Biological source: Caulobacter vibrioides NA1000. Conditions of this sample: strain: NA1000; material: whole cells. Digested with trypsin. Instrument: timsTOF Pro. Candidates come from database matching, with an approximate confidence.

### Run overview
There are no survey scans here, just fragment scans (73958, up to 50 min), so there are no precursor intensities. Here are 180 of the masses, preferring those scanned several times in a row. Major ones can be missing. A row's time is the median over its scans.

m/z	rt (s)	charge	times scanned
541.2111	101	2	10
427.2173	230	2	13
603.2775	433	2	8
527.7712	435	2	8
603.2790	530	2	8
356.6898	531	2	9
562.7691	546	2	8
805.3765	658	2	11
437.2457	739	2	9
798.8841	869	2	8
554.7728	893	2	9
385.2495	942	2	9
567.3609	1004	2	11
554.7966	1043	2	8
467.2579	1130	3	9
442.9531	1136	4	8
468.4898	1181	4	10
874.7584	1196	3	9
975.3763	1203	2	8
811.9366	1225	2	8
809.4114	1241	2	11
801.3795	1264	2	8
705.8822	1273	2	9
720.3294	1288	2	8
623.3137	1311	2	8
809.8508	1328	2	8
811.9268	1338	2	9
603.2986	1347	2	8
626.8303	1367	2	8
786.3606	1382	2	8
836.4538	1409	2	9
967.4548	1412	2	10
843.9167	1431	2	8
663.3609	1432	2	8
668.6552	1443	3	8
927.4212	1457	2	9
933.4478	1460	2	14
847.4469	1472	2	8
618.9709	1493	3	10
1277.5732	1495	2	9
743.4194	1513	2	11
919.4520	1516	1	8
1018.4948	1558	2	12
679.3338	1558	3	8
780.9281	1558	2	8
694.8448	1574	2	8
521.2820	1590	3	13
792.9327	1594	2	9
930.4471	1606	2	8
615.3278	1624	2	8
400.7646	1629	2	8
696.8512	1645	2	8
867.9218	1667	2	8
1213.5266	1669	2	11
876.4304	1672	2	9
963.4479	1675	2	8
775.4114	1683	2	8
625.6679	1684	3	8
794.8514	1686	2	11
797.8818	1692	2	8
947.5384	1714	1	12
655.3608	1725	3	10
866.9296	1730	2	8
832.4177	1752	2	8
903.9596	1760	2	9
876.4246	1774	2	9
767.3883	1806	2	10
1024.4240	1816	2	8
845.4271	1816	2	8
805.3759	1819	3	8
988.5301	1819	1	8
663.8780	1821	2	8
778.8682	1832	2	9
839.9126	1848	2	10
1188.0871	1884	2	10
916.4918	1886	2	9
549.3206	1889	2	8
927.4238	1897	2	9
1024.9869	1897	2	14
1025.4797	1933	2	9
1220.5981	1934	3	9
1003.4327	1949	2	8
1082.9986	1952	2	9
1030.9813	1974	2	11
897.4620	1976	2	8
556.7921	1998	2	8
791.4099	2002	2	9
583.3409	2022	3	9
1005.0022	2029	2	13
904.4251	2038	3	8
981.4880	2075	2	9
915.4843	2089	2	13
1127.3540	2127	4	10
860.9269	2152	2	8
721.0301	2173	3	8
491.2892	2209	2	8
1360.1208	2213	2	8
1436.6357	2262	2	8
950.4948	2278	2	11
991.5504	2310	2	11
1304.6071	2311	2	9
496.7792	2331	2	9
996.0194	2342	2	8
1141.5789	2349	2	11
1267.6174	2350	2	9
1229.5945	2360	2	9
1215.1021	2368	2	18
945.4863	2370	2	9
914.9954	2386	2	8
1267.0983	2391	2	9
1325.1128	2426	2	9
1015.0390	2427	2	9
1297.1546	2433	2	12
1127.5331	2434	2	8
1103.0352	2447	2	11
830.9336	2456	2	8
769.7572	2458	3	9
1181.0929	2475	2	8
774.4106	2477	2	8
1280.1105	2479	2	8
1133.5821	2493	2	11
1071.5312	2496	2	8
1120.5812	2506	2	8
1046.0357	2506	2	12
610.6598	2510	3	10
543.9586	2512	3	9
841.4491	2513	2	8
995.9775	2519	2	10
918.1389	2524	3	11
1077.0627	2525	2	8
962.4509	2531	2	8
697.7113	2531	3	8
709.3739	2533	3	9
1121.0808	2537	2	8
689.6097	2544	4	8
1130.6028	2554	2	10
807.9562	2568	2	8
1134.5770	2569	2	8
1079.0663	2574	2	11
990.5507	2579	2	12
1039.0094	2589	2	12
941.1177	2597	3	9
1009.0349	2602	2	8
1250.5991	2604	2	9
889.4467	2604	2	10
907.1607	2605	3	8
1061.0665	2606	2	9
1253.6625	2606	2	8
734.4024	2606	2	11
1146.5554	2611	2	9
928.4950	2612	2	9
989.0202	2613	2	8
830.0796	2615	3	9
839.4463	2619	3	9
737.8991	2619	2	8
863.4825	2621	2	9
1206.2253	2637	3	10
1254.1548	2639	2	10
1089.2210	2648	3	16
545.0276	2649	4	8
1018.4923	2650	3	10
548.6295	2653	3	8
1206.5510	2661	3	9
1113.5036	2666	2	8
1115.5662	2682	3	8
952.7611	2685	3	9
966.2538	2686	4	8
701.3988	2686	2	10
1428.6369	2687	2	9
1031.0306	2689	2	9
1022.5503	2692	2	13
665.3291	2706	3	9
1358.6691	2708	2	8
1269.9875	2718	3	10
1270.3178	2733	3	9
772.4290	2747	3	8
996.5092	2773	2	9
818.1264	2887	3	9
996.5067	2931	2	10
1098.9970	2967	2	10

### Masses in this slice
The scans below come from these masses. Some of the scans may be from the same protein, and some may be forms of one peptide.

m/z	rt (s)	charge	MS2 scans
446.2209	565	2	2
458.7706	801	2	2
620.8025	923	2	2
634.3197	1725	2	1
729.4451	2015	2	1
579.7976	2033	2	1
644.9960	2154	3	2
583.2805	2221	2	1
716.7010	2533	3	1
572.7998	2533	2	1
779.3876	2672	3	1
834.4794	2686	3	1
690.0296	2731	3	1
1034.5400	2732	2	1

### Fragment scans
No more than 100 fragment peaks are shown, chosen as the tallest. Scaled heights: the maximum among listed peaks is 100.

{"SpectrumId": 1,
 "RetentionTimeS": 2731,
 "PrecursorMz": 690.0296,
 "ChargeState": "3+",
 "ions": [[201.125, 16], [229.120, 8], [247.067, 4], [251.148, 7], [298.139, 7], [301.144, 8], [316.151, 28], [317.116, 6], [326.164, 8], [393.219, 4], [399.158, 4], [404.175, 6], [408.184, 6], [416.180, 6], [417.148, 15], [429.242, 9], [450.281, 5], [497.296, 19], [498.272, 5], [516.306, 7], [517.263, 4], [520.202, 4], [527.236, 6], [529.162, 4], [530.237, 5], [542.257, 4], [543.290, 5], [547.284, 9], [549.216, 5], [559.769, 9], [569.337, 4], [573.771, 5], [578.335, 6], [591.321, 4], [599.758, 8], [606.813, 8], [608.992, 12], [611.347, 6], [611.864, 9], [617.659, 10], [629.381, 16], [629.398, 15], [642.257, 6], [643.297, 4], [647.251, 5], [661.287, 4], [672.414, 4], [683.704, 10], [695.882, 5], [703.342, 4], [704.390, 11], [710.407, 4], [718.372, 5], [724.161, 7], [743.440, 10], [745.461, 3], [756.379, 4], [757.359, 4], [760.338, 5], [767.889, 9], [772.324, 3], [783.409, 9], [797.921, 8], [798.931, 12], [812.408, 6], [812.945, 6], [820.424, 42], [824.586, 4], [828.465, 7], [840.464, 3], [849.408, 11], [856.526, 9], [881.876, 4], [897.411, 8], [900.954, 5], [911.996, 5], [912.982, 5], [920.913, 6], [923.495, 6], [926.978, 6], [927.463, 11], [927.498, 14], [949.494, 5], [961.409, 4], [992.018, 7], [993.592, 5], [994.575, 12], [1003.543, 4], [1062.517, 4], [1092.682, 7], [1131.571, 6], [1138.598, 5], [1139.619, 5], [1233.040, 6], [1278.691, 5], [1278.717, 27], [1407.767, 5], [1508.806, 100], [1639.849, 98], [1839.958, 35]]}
Suggested sequence: DLSIMTEGEVHLNIVEIR - 0.99
Annotated peaks: 516.306 y4+, 629.398 y5+, 743.440 y6+, 856.526 y7+, 993.592 y8+, 497.296 y8++, 611.347 y10++, 1278.717 y11+, 1407.767 y12+, 704.390 y12++, 1508.806 y13+, 1639.849 y14+, 820.424 y14++, 1839.958 y16+, 229.120 b2+, 316.151 b3+, 429.242 b4+, 695.882 y12-NH3++, 298.139 b3-H2O+, 542.257 b5-H2O+, 767.889 b14-H2O++, 201.125 a2+, 251.148 internal HL

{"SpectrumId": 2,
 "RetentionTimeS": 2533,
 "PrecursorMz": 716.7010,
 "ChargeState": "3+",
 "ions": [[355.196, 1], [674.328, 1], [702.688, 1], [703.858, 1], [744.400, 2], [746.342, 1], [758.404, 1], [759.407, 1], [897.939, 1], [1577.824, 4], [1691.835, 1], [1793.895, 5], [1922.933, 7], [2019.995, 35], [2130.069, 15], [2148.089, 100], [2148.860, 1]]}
Suggested sequence: KPETDAQLVAESIAQQLER, carrying a sodium ion in place of a proton (+21.982 Da) at an undetermined site - 0.40
Annotated peaks: 744.400 y6+, 1577.824 y14+, 1793.895 y16+, 1922.933 y17+, 2019.995 y18+, 355.196 b3+, 2148.089 precursor+

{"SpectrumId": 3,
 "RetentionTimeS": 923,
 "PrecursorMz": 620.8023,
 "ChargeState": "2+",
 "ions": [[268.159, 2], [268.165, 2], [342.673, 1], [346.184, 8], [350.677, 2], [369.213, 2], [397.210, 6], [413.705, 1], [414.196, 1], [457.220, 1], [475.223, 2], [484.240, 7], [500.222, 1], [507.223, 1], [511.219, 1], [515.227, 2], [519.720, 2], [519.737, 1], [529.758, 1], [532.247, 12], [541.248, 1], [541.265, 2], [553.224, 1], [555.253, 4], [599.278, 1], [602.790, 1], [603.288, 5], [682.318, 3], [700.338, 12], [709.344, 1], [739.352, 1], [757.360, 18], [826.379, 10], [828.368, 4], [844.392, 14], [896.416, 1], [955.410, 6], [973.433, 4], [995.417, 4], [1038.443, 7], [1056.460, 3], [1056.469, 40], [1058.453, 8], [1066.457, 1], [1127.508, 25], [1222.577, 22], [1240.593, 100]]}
Suggested sequence: LAT(-18.01)ESGPAGEGGGR - 0.85
Annotated peaks: 346.184 y4+, 475.223 y5+, 532.247 y6+, 603.288 y7+, 700.338 y8+, 350.677 y8++, 757.360 y9+, 844.392 y10+, 973.433 y11+, 1056.469 y12+, 1127.508 y13+, 268.165 b3+, 397.210 b4+, 484.240 b5+, 541.265 b6+, 709.344 b8+, 457.220 y5-H2O+, 515.227 y6-NH3+, 682.318 y8-H2O+, 739.352 y9-H2O+, 826.379 y10-H2O+, 519.737 y12-H2O++, 555.253 y13-H2O++, 369.213 a4+, 1240.593 precursor+

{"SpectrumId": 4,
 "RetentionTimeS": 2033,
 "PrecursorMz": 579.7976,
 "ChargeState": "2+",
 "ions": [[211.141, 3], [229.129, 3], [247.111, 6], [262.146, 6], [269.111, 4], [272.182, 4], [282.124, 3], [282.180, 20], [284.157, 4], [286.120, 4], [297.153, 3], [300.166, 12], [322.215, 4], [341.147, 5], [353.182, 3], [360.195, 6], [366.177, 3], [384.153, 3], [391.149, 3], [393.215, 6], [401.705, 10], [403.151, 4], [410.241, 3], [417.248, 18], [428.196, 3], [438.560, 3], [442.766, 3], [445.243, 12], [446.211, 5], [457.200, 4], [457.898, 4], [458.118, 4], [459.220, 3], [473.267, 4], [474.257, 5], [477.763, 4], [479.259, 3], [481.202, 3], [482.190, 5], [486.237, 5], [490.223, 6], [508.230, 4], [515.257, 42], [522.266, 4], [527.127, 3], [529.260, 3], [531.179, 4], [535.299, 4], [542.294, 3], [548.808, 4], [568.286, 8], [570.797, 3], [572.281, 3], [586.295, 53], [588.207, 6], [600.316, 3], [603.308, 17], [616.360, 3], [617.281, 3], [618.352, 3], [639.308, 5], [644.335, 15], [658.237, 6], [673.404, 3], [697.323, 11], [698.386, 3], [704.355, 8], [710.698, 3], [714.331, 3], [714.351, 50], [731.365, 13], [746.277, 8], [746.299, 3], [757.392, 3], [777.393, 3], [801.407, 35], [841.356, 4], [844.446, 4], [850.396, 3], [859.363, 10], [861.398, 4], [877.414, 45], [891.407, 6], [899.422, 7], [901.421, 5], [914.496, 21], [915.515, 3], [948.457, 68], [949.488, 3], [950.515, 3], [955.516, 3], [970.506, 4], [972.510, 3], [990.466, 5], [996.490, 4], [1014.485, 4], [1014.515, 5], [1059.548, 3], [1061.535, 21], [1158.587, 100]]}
Suggested sequence: PIAYQAPQDR - 0.99
Annotated peaks: 515.257 y4+, 586.295 y5+, 714.351 y6+, 877.414 y7+, 948.457 y8+, 1061.535 y9+, 211.141 b2+, 282.180 b3+, 445.243 b4+, 644.335 b6+, 568.286 y5-H2O+, 697.323 y6-NH3+, 522.266 y9-H2O++, 417.248 a4+, 570.797 precursor-H2O++, 1158.587 precursor+, 297.153 internal QAP, 341.147 internal PQD

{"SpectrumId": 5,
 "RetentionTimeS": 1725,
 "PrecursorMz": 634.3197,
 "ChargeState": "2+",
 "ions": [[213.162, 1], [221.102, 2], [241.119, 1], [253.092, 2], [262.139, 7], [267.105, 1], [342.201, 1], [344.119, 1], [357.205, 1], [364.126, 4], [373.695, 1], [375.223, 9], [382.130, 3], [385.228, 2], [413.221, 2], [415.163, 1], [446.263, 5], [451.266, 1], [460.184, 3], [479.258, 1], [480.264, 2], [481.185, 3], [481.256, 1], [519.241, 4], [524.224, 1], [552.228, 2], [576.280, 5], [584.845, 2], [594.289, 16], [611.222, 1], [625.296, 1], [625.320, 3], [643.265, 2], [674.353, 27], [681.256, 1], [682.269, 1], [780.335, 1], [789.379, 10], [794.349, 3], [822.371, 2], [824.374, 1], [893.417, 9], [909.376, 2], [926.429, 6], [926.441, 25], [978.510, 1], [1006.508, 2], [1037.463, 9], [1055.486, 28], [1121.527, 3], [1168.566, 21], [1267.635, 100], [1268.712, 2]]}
Suggested sequence: VLEHDPMALDK - 0.99
Annotated peaks: 262.139 y2+, 375.223 y3+, 446.263 y4+, 674.353 y6+, 789.379 y7+, 926.441 y8+, 1055.486 y9+, 1168.566 y10+, 213.162 b2+, 342.201 b3+, 479.258 b4+, 594.289 b5+, 822.371 b7+, 893.417 b8+, 1006.508 b9+, 1121.527 b10+, 1037.463 y9-H2O+, 519.241 y9-H2O++, 576.280 b5-H2O+, 451.266 a4+, 978.510 a9+, 625.320 precursor-H2O++, 1267.635 precursor+, 253.092 internal HD, 413.221 internal PMAL, 415.163 internal DPMA, 481.185 internal HDPM

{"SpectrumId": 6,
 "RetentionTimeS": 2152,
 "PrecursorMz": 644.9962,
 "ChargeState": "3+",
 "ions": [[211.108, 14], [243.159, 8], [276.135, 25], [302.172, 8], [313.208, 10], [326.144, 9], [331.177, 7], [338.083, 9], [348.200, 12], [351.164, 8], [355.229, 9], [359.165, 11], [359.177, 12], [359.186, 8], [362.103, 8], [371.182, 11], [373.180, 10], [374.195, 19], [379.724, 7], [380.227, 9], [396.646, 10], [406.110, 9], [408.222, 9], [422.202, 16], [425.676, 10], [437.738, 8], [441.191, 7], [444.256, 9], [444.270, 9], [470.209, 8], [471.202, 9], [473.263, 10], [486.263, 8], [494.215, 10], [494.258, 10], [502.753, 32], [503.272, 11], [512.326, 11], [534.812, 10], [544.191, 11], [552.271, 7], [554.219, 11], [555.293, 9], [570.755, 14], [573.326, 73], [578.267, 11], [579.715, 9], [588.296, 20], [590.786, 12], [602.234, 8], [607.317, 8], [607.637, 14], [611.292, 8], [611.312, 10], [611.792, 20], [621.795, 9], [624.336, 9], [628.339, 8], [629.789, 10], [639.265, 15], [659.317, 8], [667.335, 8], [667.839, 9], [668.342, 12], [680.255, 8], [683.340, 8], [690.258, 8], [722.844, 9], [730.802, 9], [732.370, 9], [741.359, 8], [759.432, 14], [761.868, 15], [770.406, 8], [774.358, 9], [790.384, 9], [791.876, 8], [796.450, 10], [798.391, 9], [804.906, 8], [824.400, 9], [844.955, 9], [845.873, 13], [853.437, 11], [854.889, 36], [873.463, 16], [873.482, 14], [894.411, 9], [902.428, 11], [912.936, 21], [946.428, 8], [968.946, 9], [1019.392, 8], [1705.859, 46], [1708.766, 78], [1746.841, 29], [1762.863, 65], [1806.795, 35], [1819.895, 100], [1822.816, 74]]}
Suggested sequence: IGGPFQLTDMN(+0.98)GKPVTEK - 0.85
Annotated peaks: 573.326 y5+, 379.724 y7++, 873.463 y8+, 502.753 y9++, 667.335 y12++, 804.906 y14++, 1705.859 y15+, 853.437 y15++, 1762.863 y16+, 588.296 y16+++, 1819.895 y17+, 359.186 y3-H2O+, 722.844 y13-NH3++, 796.450 b8-H2O+, 362.103 internal DMN(+0.98), 667.839 y12++ isotope, 668.342 y12++ 2nd isotope

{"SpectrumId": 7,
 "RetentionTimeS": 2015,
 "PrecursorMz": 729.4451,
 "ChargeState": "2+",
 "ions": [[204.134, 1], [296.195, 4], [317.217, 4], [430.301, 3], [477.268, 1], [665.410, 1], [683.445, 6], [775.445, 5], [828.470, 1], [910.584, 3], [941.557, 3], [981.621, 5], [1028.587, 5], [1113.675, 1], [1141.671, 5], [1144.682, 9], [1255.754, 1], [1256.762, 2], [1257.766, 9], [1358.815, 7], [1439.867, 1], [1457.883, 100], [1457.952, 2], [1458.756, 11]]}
Suggested sequence: VTIYAARPGVIIGK - 0.99
Annotated peaks: 204.134 y2+, 317.217 y3+, 430.301 y4+, 683.445 y7+, 910.584 y9+, 981.621 y10+, 1144.682 y11+, 1257.766 y12+, 1358.815 y13+, 477.268 b4+, 775.445 b7+, 1028.587 b10+, 1141.671 b11+, 296.195 b3-H2O+, 1113.675 a11+, 1457.883 precursor+

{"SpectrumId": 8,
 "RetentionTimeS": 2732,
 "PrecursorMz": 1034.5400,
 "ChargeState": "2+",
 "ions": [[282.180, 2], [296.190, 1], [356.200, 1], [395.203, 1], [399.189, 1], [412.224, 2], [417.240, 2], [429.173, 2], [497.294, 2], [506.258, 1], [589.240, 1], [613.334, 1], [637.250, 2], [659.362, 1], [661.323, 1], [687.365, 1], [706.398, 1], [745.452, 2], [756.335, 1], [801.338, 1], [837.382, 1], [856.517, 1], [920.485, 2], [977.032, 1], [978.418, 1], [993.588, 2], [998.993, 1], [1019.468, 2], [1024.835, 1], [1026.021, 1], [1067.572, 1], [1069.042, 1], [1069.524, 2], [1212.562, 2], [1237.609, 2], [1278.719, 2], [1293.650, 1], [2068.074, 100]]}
The same neutral mass as scan 1, in a different charge state and at about the same time. The peaks in common include that scan's y7+, y8+ and y11+.
Suggested sequence: DLSIMTEGEVHLNIVEIR - 0.90
Annotated peaks: 417.240 y3+, 856.517 y7+, 993.588 y8+, 1278.719 y11+, 920.485 y16++, 977.032 y17++, 661.323 b6+, 1212.562 b11+, 1026.021 precursor-NH3++, 2068.074 precursor+

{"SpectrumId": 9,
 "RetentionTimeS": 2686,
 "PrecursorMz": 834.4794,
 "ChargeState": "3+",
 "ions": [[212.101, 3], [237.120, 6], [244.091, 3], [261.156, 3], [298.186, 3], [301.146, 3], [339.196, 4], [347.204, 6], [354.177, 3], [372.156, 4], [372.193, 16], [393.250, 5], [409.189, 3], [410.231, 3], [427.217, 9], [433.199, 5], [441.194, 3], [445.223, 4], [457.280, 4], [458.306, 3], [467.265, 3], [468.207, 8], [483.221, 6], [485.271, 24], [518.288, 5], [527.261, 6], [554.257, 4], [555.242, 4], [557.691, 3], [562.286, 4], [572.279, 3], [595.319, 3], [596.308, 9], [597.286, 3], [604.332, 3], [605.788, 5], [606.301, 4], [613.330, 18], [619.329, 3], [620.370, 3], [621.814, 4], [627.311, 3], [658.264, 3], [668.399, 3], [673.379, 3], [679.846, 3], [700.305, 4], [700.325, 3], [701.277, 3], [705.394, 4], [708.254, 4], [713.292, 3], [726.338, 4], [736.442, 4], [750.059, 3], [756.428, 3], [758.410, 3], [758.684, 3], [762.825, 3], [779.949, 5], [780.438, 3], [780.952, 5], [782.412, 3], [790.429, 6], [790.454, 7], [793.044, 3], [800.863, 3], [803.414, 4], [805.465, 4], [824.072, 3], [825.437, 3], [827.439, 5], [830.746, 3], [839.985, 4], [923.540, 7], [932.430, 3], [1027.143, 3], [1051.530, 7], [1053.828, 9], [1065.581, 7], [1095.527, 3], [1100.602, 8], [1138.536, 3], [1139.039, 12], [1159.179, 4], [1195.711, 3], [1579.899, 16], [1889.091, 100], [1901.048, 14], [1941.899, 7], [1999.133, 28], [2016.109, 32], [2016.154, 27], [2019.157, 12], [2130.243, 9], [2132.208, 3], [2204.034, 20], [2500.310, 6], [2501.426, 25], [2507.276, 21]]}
Suggested sequence: SVGQIQPLVGLSQSALSQHLAVLR - 0.90
Annotated peaks: 458.306 y4+, 923.540 y8+, 705.394 y13++, 1579.899 y15+, 790.454 y15++, 839.985 y16++, 1889.091 y18+, 2130.243 y20+, 372.193 b4+, 485.271 b5+, 613.330 b6+, 1999.133 y19-H2O+, 354.177 b4-H2O+, 467.265 b5-H2O+, 595.319 b6-H2O+, 596.308 b6-NH3+, 805.465 b8-H2O+, 457.280 a5+, 2501.426 precursor+

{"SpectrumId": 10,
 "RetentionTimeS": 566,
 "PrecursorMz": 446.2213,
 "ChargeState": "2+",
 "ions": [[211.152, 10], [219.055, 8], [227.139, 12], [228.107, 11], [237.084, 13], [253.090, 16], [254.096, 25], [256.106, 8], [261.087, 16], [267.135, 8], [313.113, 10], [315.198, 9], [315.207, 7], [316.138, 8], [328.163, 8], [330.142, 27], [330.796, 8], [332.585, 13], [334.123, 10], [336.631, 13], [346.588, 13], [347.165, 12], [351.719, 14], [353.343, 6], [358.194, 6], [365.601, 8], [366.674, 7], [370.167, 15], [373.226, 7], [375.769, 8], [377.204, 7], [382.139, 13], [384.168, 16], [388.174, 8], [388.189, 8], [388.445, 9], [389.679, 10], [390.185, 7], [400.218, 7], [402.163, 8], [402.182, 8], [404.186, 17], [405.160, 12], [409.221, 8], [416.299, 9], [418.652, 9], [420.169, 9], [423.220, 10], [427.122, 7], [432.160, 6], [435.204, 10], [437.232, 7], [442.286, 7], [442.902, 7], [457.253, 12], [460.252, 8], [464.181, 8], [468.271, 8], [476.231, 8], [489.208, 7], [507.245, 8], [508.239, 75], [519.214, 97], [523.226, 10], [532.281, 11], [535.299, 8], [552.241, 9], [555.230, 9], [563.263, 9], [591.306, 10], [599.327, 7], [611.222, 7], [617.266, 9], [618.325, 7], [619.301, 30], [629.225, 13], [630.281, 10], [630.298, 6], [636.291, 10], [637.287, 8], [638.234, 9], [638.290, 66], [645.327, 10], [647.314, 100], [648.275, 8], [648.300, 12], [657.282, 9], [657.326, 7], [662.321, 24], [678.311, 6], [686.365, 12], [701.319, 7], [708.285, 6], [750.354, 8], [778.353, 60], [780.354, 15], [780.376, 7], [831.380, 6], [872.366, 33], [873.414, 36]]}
Suggested sequence: LMKGDRGD - 0.95
Annotated peaks: 347.165 y3+, 519.214 y5+, 647.314 y6+, 778.353 y7+, 389.679 y7++, 373.226 b3+, 330.142 y3-NH3+, 630.281 y6-NH3+, 457.253 internal KGDR

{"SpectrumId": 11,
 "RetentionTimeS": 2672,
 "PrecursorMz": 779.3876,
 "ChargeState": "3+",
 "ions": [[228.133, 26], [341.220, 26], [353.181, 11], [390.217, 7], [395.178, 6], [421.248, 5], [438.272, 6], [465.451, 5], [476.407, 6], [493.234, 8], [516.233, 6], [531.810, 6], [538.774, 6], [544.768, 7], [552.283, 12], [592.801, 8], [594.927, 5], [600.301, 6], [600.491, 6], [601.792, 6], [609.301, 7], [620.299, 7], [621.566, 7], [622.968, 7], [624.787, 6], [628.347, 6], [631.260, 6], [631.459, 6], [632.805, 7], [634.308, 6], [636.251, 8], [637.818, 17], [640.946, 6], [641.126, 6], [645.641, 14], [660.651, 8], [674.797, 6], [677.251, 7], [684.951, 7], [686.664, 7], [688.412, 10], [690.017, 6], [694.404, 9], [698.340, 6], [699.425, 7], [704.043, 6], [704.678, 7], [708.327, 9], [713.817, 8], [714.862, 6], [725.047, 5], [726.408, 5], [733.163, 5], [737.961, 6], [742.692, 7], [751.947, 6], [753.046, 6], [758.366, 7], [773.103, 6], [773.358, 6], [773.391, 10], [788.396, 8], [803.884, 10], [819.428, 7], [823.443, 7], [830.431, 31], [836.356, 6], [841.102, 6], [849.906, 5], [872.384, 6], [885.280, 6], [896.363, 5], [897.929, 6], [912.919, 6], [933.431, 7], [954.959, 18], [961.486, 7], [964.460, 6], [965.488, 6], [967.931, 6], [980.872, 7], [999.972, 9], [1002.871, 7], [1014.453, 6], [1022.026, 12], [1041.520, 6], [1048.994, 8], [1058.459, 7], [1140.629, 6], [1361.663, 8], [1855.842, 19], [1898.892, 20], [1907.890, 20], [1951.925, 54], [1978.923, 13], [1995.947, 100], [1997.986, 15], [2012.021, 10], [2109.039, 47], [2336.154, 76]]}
Suggested sequence: unassigned

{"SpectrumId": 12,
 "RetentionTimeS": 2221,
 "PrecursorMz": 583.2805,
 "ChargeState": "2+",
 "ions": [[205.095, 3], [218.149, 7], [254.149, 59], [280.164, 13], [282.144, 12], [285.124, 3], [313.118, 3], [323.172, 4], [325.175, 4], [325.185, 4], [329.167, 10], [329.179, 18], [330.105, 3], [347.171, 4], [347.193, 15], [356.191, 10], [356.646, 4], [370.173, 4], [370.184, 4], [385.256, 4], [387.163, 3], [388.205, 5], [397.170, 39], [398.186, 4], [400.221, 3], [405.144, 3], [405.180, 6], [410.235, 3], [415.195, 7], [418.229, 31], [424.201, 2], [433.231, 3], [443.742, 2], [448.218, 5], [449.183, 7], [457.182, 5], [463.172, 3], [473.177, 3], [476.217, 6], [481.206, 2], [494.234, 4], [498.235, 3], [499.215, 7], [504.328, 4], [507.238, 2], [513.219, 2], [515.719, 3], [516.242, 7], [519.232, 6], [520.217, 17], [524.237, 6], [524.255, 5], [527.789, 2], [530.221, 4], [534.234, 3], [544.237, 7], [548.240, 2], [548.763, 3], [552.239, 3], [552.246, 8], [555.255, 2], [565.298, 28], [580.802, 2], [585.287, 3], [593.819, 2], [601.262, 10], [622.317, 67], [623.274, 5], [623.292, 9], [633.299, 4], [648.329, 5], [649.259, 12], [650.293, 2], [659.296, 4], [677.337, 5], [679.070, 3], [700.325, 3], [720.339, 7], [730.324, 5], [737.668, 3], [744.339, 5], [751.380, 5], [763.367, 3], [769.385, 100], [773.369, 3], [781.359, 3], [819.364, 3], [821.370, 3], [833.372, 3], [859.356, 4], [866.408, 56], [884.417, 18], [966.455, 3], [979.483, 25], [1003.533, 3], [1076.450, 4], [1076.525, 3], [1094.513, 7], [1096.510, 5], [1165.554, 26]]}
Suggested sequence: ADID(-18.01)FGFAEAK - 0.60; AD(-18.01)IDFGFAEAK - 0.20
Positional isomers that this scan does not fully resolve.
Annotated peaks under the best match: 218.149 y2+, 347.193 y3+, 418.229 y4+, 565.298 y5+, 622.317 y6+, 769.385 y7+, 866.408 y8+, 979.483 y9+, 1094.513 y10+, 397.170 b4+, 544.237 b5+, 601.262 b6+, 819.364 b8+, 329.179 y3-H2O+, 400.221 y4-H2O+, 751.380 y7-H2O+, 282.144 b3-H2O+, 730.324 b7-H2O+, 516.242 a5+, 1165.554 precursor+, 205.095 internal FG, 415.195 internal ID(-18.01)FG, 449.183 internal D(-18.01)FGF

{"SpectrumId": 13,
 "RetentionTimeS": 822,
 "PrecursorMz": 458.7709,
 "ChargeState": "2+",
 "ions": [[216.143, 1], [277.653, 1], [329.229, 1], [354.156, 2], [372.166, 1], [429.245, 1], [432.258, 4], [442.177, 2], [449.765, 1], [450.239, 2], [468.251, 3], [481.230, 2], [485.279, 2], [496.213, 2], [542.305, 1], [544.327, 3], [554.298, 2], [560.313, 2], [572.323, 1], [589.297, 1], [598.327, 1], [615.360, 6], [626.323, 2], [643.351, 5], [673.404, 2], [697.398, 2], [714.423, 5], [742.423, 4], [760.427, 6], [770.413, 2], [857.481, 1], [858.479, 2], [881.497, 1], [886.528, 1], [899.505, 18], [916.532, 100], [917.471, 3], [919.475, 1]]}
Suggested sequence: RSIQSAVR - 0.99
Annotated peaks: 432.258 y4+, 560.313 y5+, 673.404 y6+, 760.427 y7+, 485.279 b4+, 572.323 b5+, 643.351 b6+, 742.423 b7+, 542.305 y5-H2O+, 468.251 b4-NH3+, 554.298 b5-H2O+, 277.653 b5-H2O++, 626.323 b6-NH3+, 216.143 a2+, 329.229 a3+, 615.360 a6+, 714.423 a7+, 449.765 precursor-H2O++, 916.532 precursor+

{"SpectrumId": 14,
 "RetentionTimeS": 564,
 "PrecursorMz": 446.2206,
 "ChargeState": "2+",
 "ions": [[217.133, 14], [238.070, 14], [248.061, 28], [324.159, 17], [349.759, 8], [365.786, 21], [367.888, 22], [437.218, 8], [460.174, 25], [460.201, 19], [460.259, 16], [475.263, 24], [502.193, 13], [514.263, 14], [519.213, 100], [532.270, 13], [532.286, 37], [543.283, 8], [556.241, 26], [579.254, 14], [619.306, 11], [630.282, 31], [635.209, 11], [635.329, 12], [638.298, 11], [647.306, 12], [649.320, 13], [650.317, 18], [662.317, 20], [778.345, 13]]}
The same precursor as scan 10 and at about the same time. Recurring here: that scan's y5+, y6+ and y7+.
Suggested sequence: LMKGDRGD - 0.90
Annotated peaks: 519.213 y5+, 647.306 y6+, 324.159 y6++, 778.345 y7+, 502.193 y5-NH3+, 630.282 y6-NH3+, 217.133 a2+, 437.218 precursor-H2O++

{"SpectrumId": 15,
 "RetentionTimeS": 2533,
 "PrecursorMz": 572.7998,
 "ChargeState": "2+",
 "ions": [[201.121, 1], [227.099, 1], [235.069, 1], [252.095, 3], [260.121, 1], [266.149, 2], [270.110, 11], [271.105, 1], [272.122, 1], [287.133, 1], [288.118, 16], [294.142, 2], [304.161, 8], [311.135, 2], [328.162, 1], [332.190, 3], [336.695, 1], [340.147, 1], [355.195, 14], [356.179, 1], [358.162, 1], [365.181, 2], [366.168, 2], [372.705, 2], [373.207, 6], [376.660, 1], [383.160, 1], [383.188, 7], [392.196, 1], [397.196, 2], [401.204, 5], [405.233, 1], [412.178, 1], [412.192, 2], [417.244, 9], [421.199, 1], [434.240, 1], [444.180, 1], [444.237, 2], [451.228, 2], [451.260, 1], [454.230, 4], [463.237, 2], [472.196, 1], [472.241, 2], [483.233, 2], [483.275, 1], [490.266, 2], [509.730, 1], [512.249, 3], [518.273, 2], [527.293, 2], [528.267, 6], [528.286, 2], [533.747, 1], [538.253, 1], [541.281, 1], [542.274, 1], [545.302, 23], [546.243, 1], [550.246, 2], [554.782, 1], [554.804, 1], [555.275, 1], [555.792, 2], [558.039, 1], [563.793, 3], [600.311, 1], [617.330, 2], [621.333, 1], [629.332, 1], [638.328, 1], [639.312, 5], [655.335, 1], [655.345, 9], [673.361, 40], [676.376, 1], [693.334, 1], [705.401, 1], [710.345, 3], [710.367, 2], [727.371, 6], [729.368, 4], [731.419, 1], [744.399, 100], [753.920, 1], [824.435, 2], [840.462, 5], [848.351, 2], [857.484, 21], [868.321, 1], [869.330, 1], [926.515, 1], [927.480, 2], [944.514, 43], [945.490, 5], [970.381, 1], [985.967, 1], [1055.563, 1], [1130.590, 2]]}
Suggested sequence: AESIAQQLER - 0.99
Annotated peaks: 304.161 y2+, 417.244 y3+, 545.302 y4+, 673.361 y5+, 744.399 y6+, 372.705 y6++, 857.484 y7+, 944.514 y8+, 288.118 b3+, 401.204 b4+, 472.241 b5+, 287.133 y2-NH3+, 527.293 y4-H2O+, 655.345 y5-H2O+, 727.371 y6-NH3+, 840.462 y7-NH3+, 927.480 y8-NH3+, 270.110 b3-H2O+, 383.188 b4-H2O+, 454.230 b5-H2O+, 710.345 b7-H2O+, 260.121 a3+, 373.207 a4+, 563.793 precursor-H2O++, 201.121 internal SI, 328.162 internal AQQ

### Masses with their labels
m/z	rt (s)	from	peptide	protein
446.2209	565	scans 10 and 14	LMKGDRGD	smpB
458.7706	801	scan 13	RSIQSAVR	rpsC
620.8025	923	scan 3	LAT(-18.01)ESGPAGEGGGR	rpsC
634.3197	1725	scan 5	VLEHDPMALDK	rpsC
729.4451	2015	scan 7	VTIYAARPGVIIGK	rpsC
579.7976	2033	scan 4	PIAYQAPQDR	SCO1/SenC family protein (A0A0H3CC20)
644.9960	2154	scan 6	IGGPFQLTDMN(+0.98)GKPVTEK	SCO1/SenC family protein (A0A0H3CC20)
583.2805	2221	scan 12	ADID(-18.01)FGFAEAK (uncertain)	rpsC, if the peptide is right
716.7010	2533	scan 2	KPETDAQLVAESIAQQLER with a sodium ion in place of a proton (+21.982 Da) (unlocalised) (only a guess)	rpsC, if the peptide is right
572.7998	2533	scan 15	AESIAQQLER	rpsC
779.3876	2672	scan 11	unassigned	-
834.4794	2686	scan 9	SVGQIQPLVGLSQSALSQHLAVLR	ArsR-family transcriptional regulator (A0A0H3CDJ3)
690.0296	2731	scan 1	DLSIMTEGEVHLNIVEIR	rpsC
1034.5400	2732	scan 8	DLSIMTEGEVHLNIVEIR	rpsC

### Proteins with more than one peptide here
- Scans 1, 3, 5, 7, 8, 13 and 15: 6 peptides of Small ribosomal subunit protein uS3 (rpsC, B8H4E0). These scans cover residues 66-79, 90-107, 117-126, 136-143, 207-217 and 219-232 of its 250 residues. Scans 2 and 12 may belong here too.
- Scans 4 and 6: 2 peptides of SCO1/SenC family protein (CCNA_03618, A0A0H3CC20). These scans cover residues 34-51 and 171-180 of its 190 residues.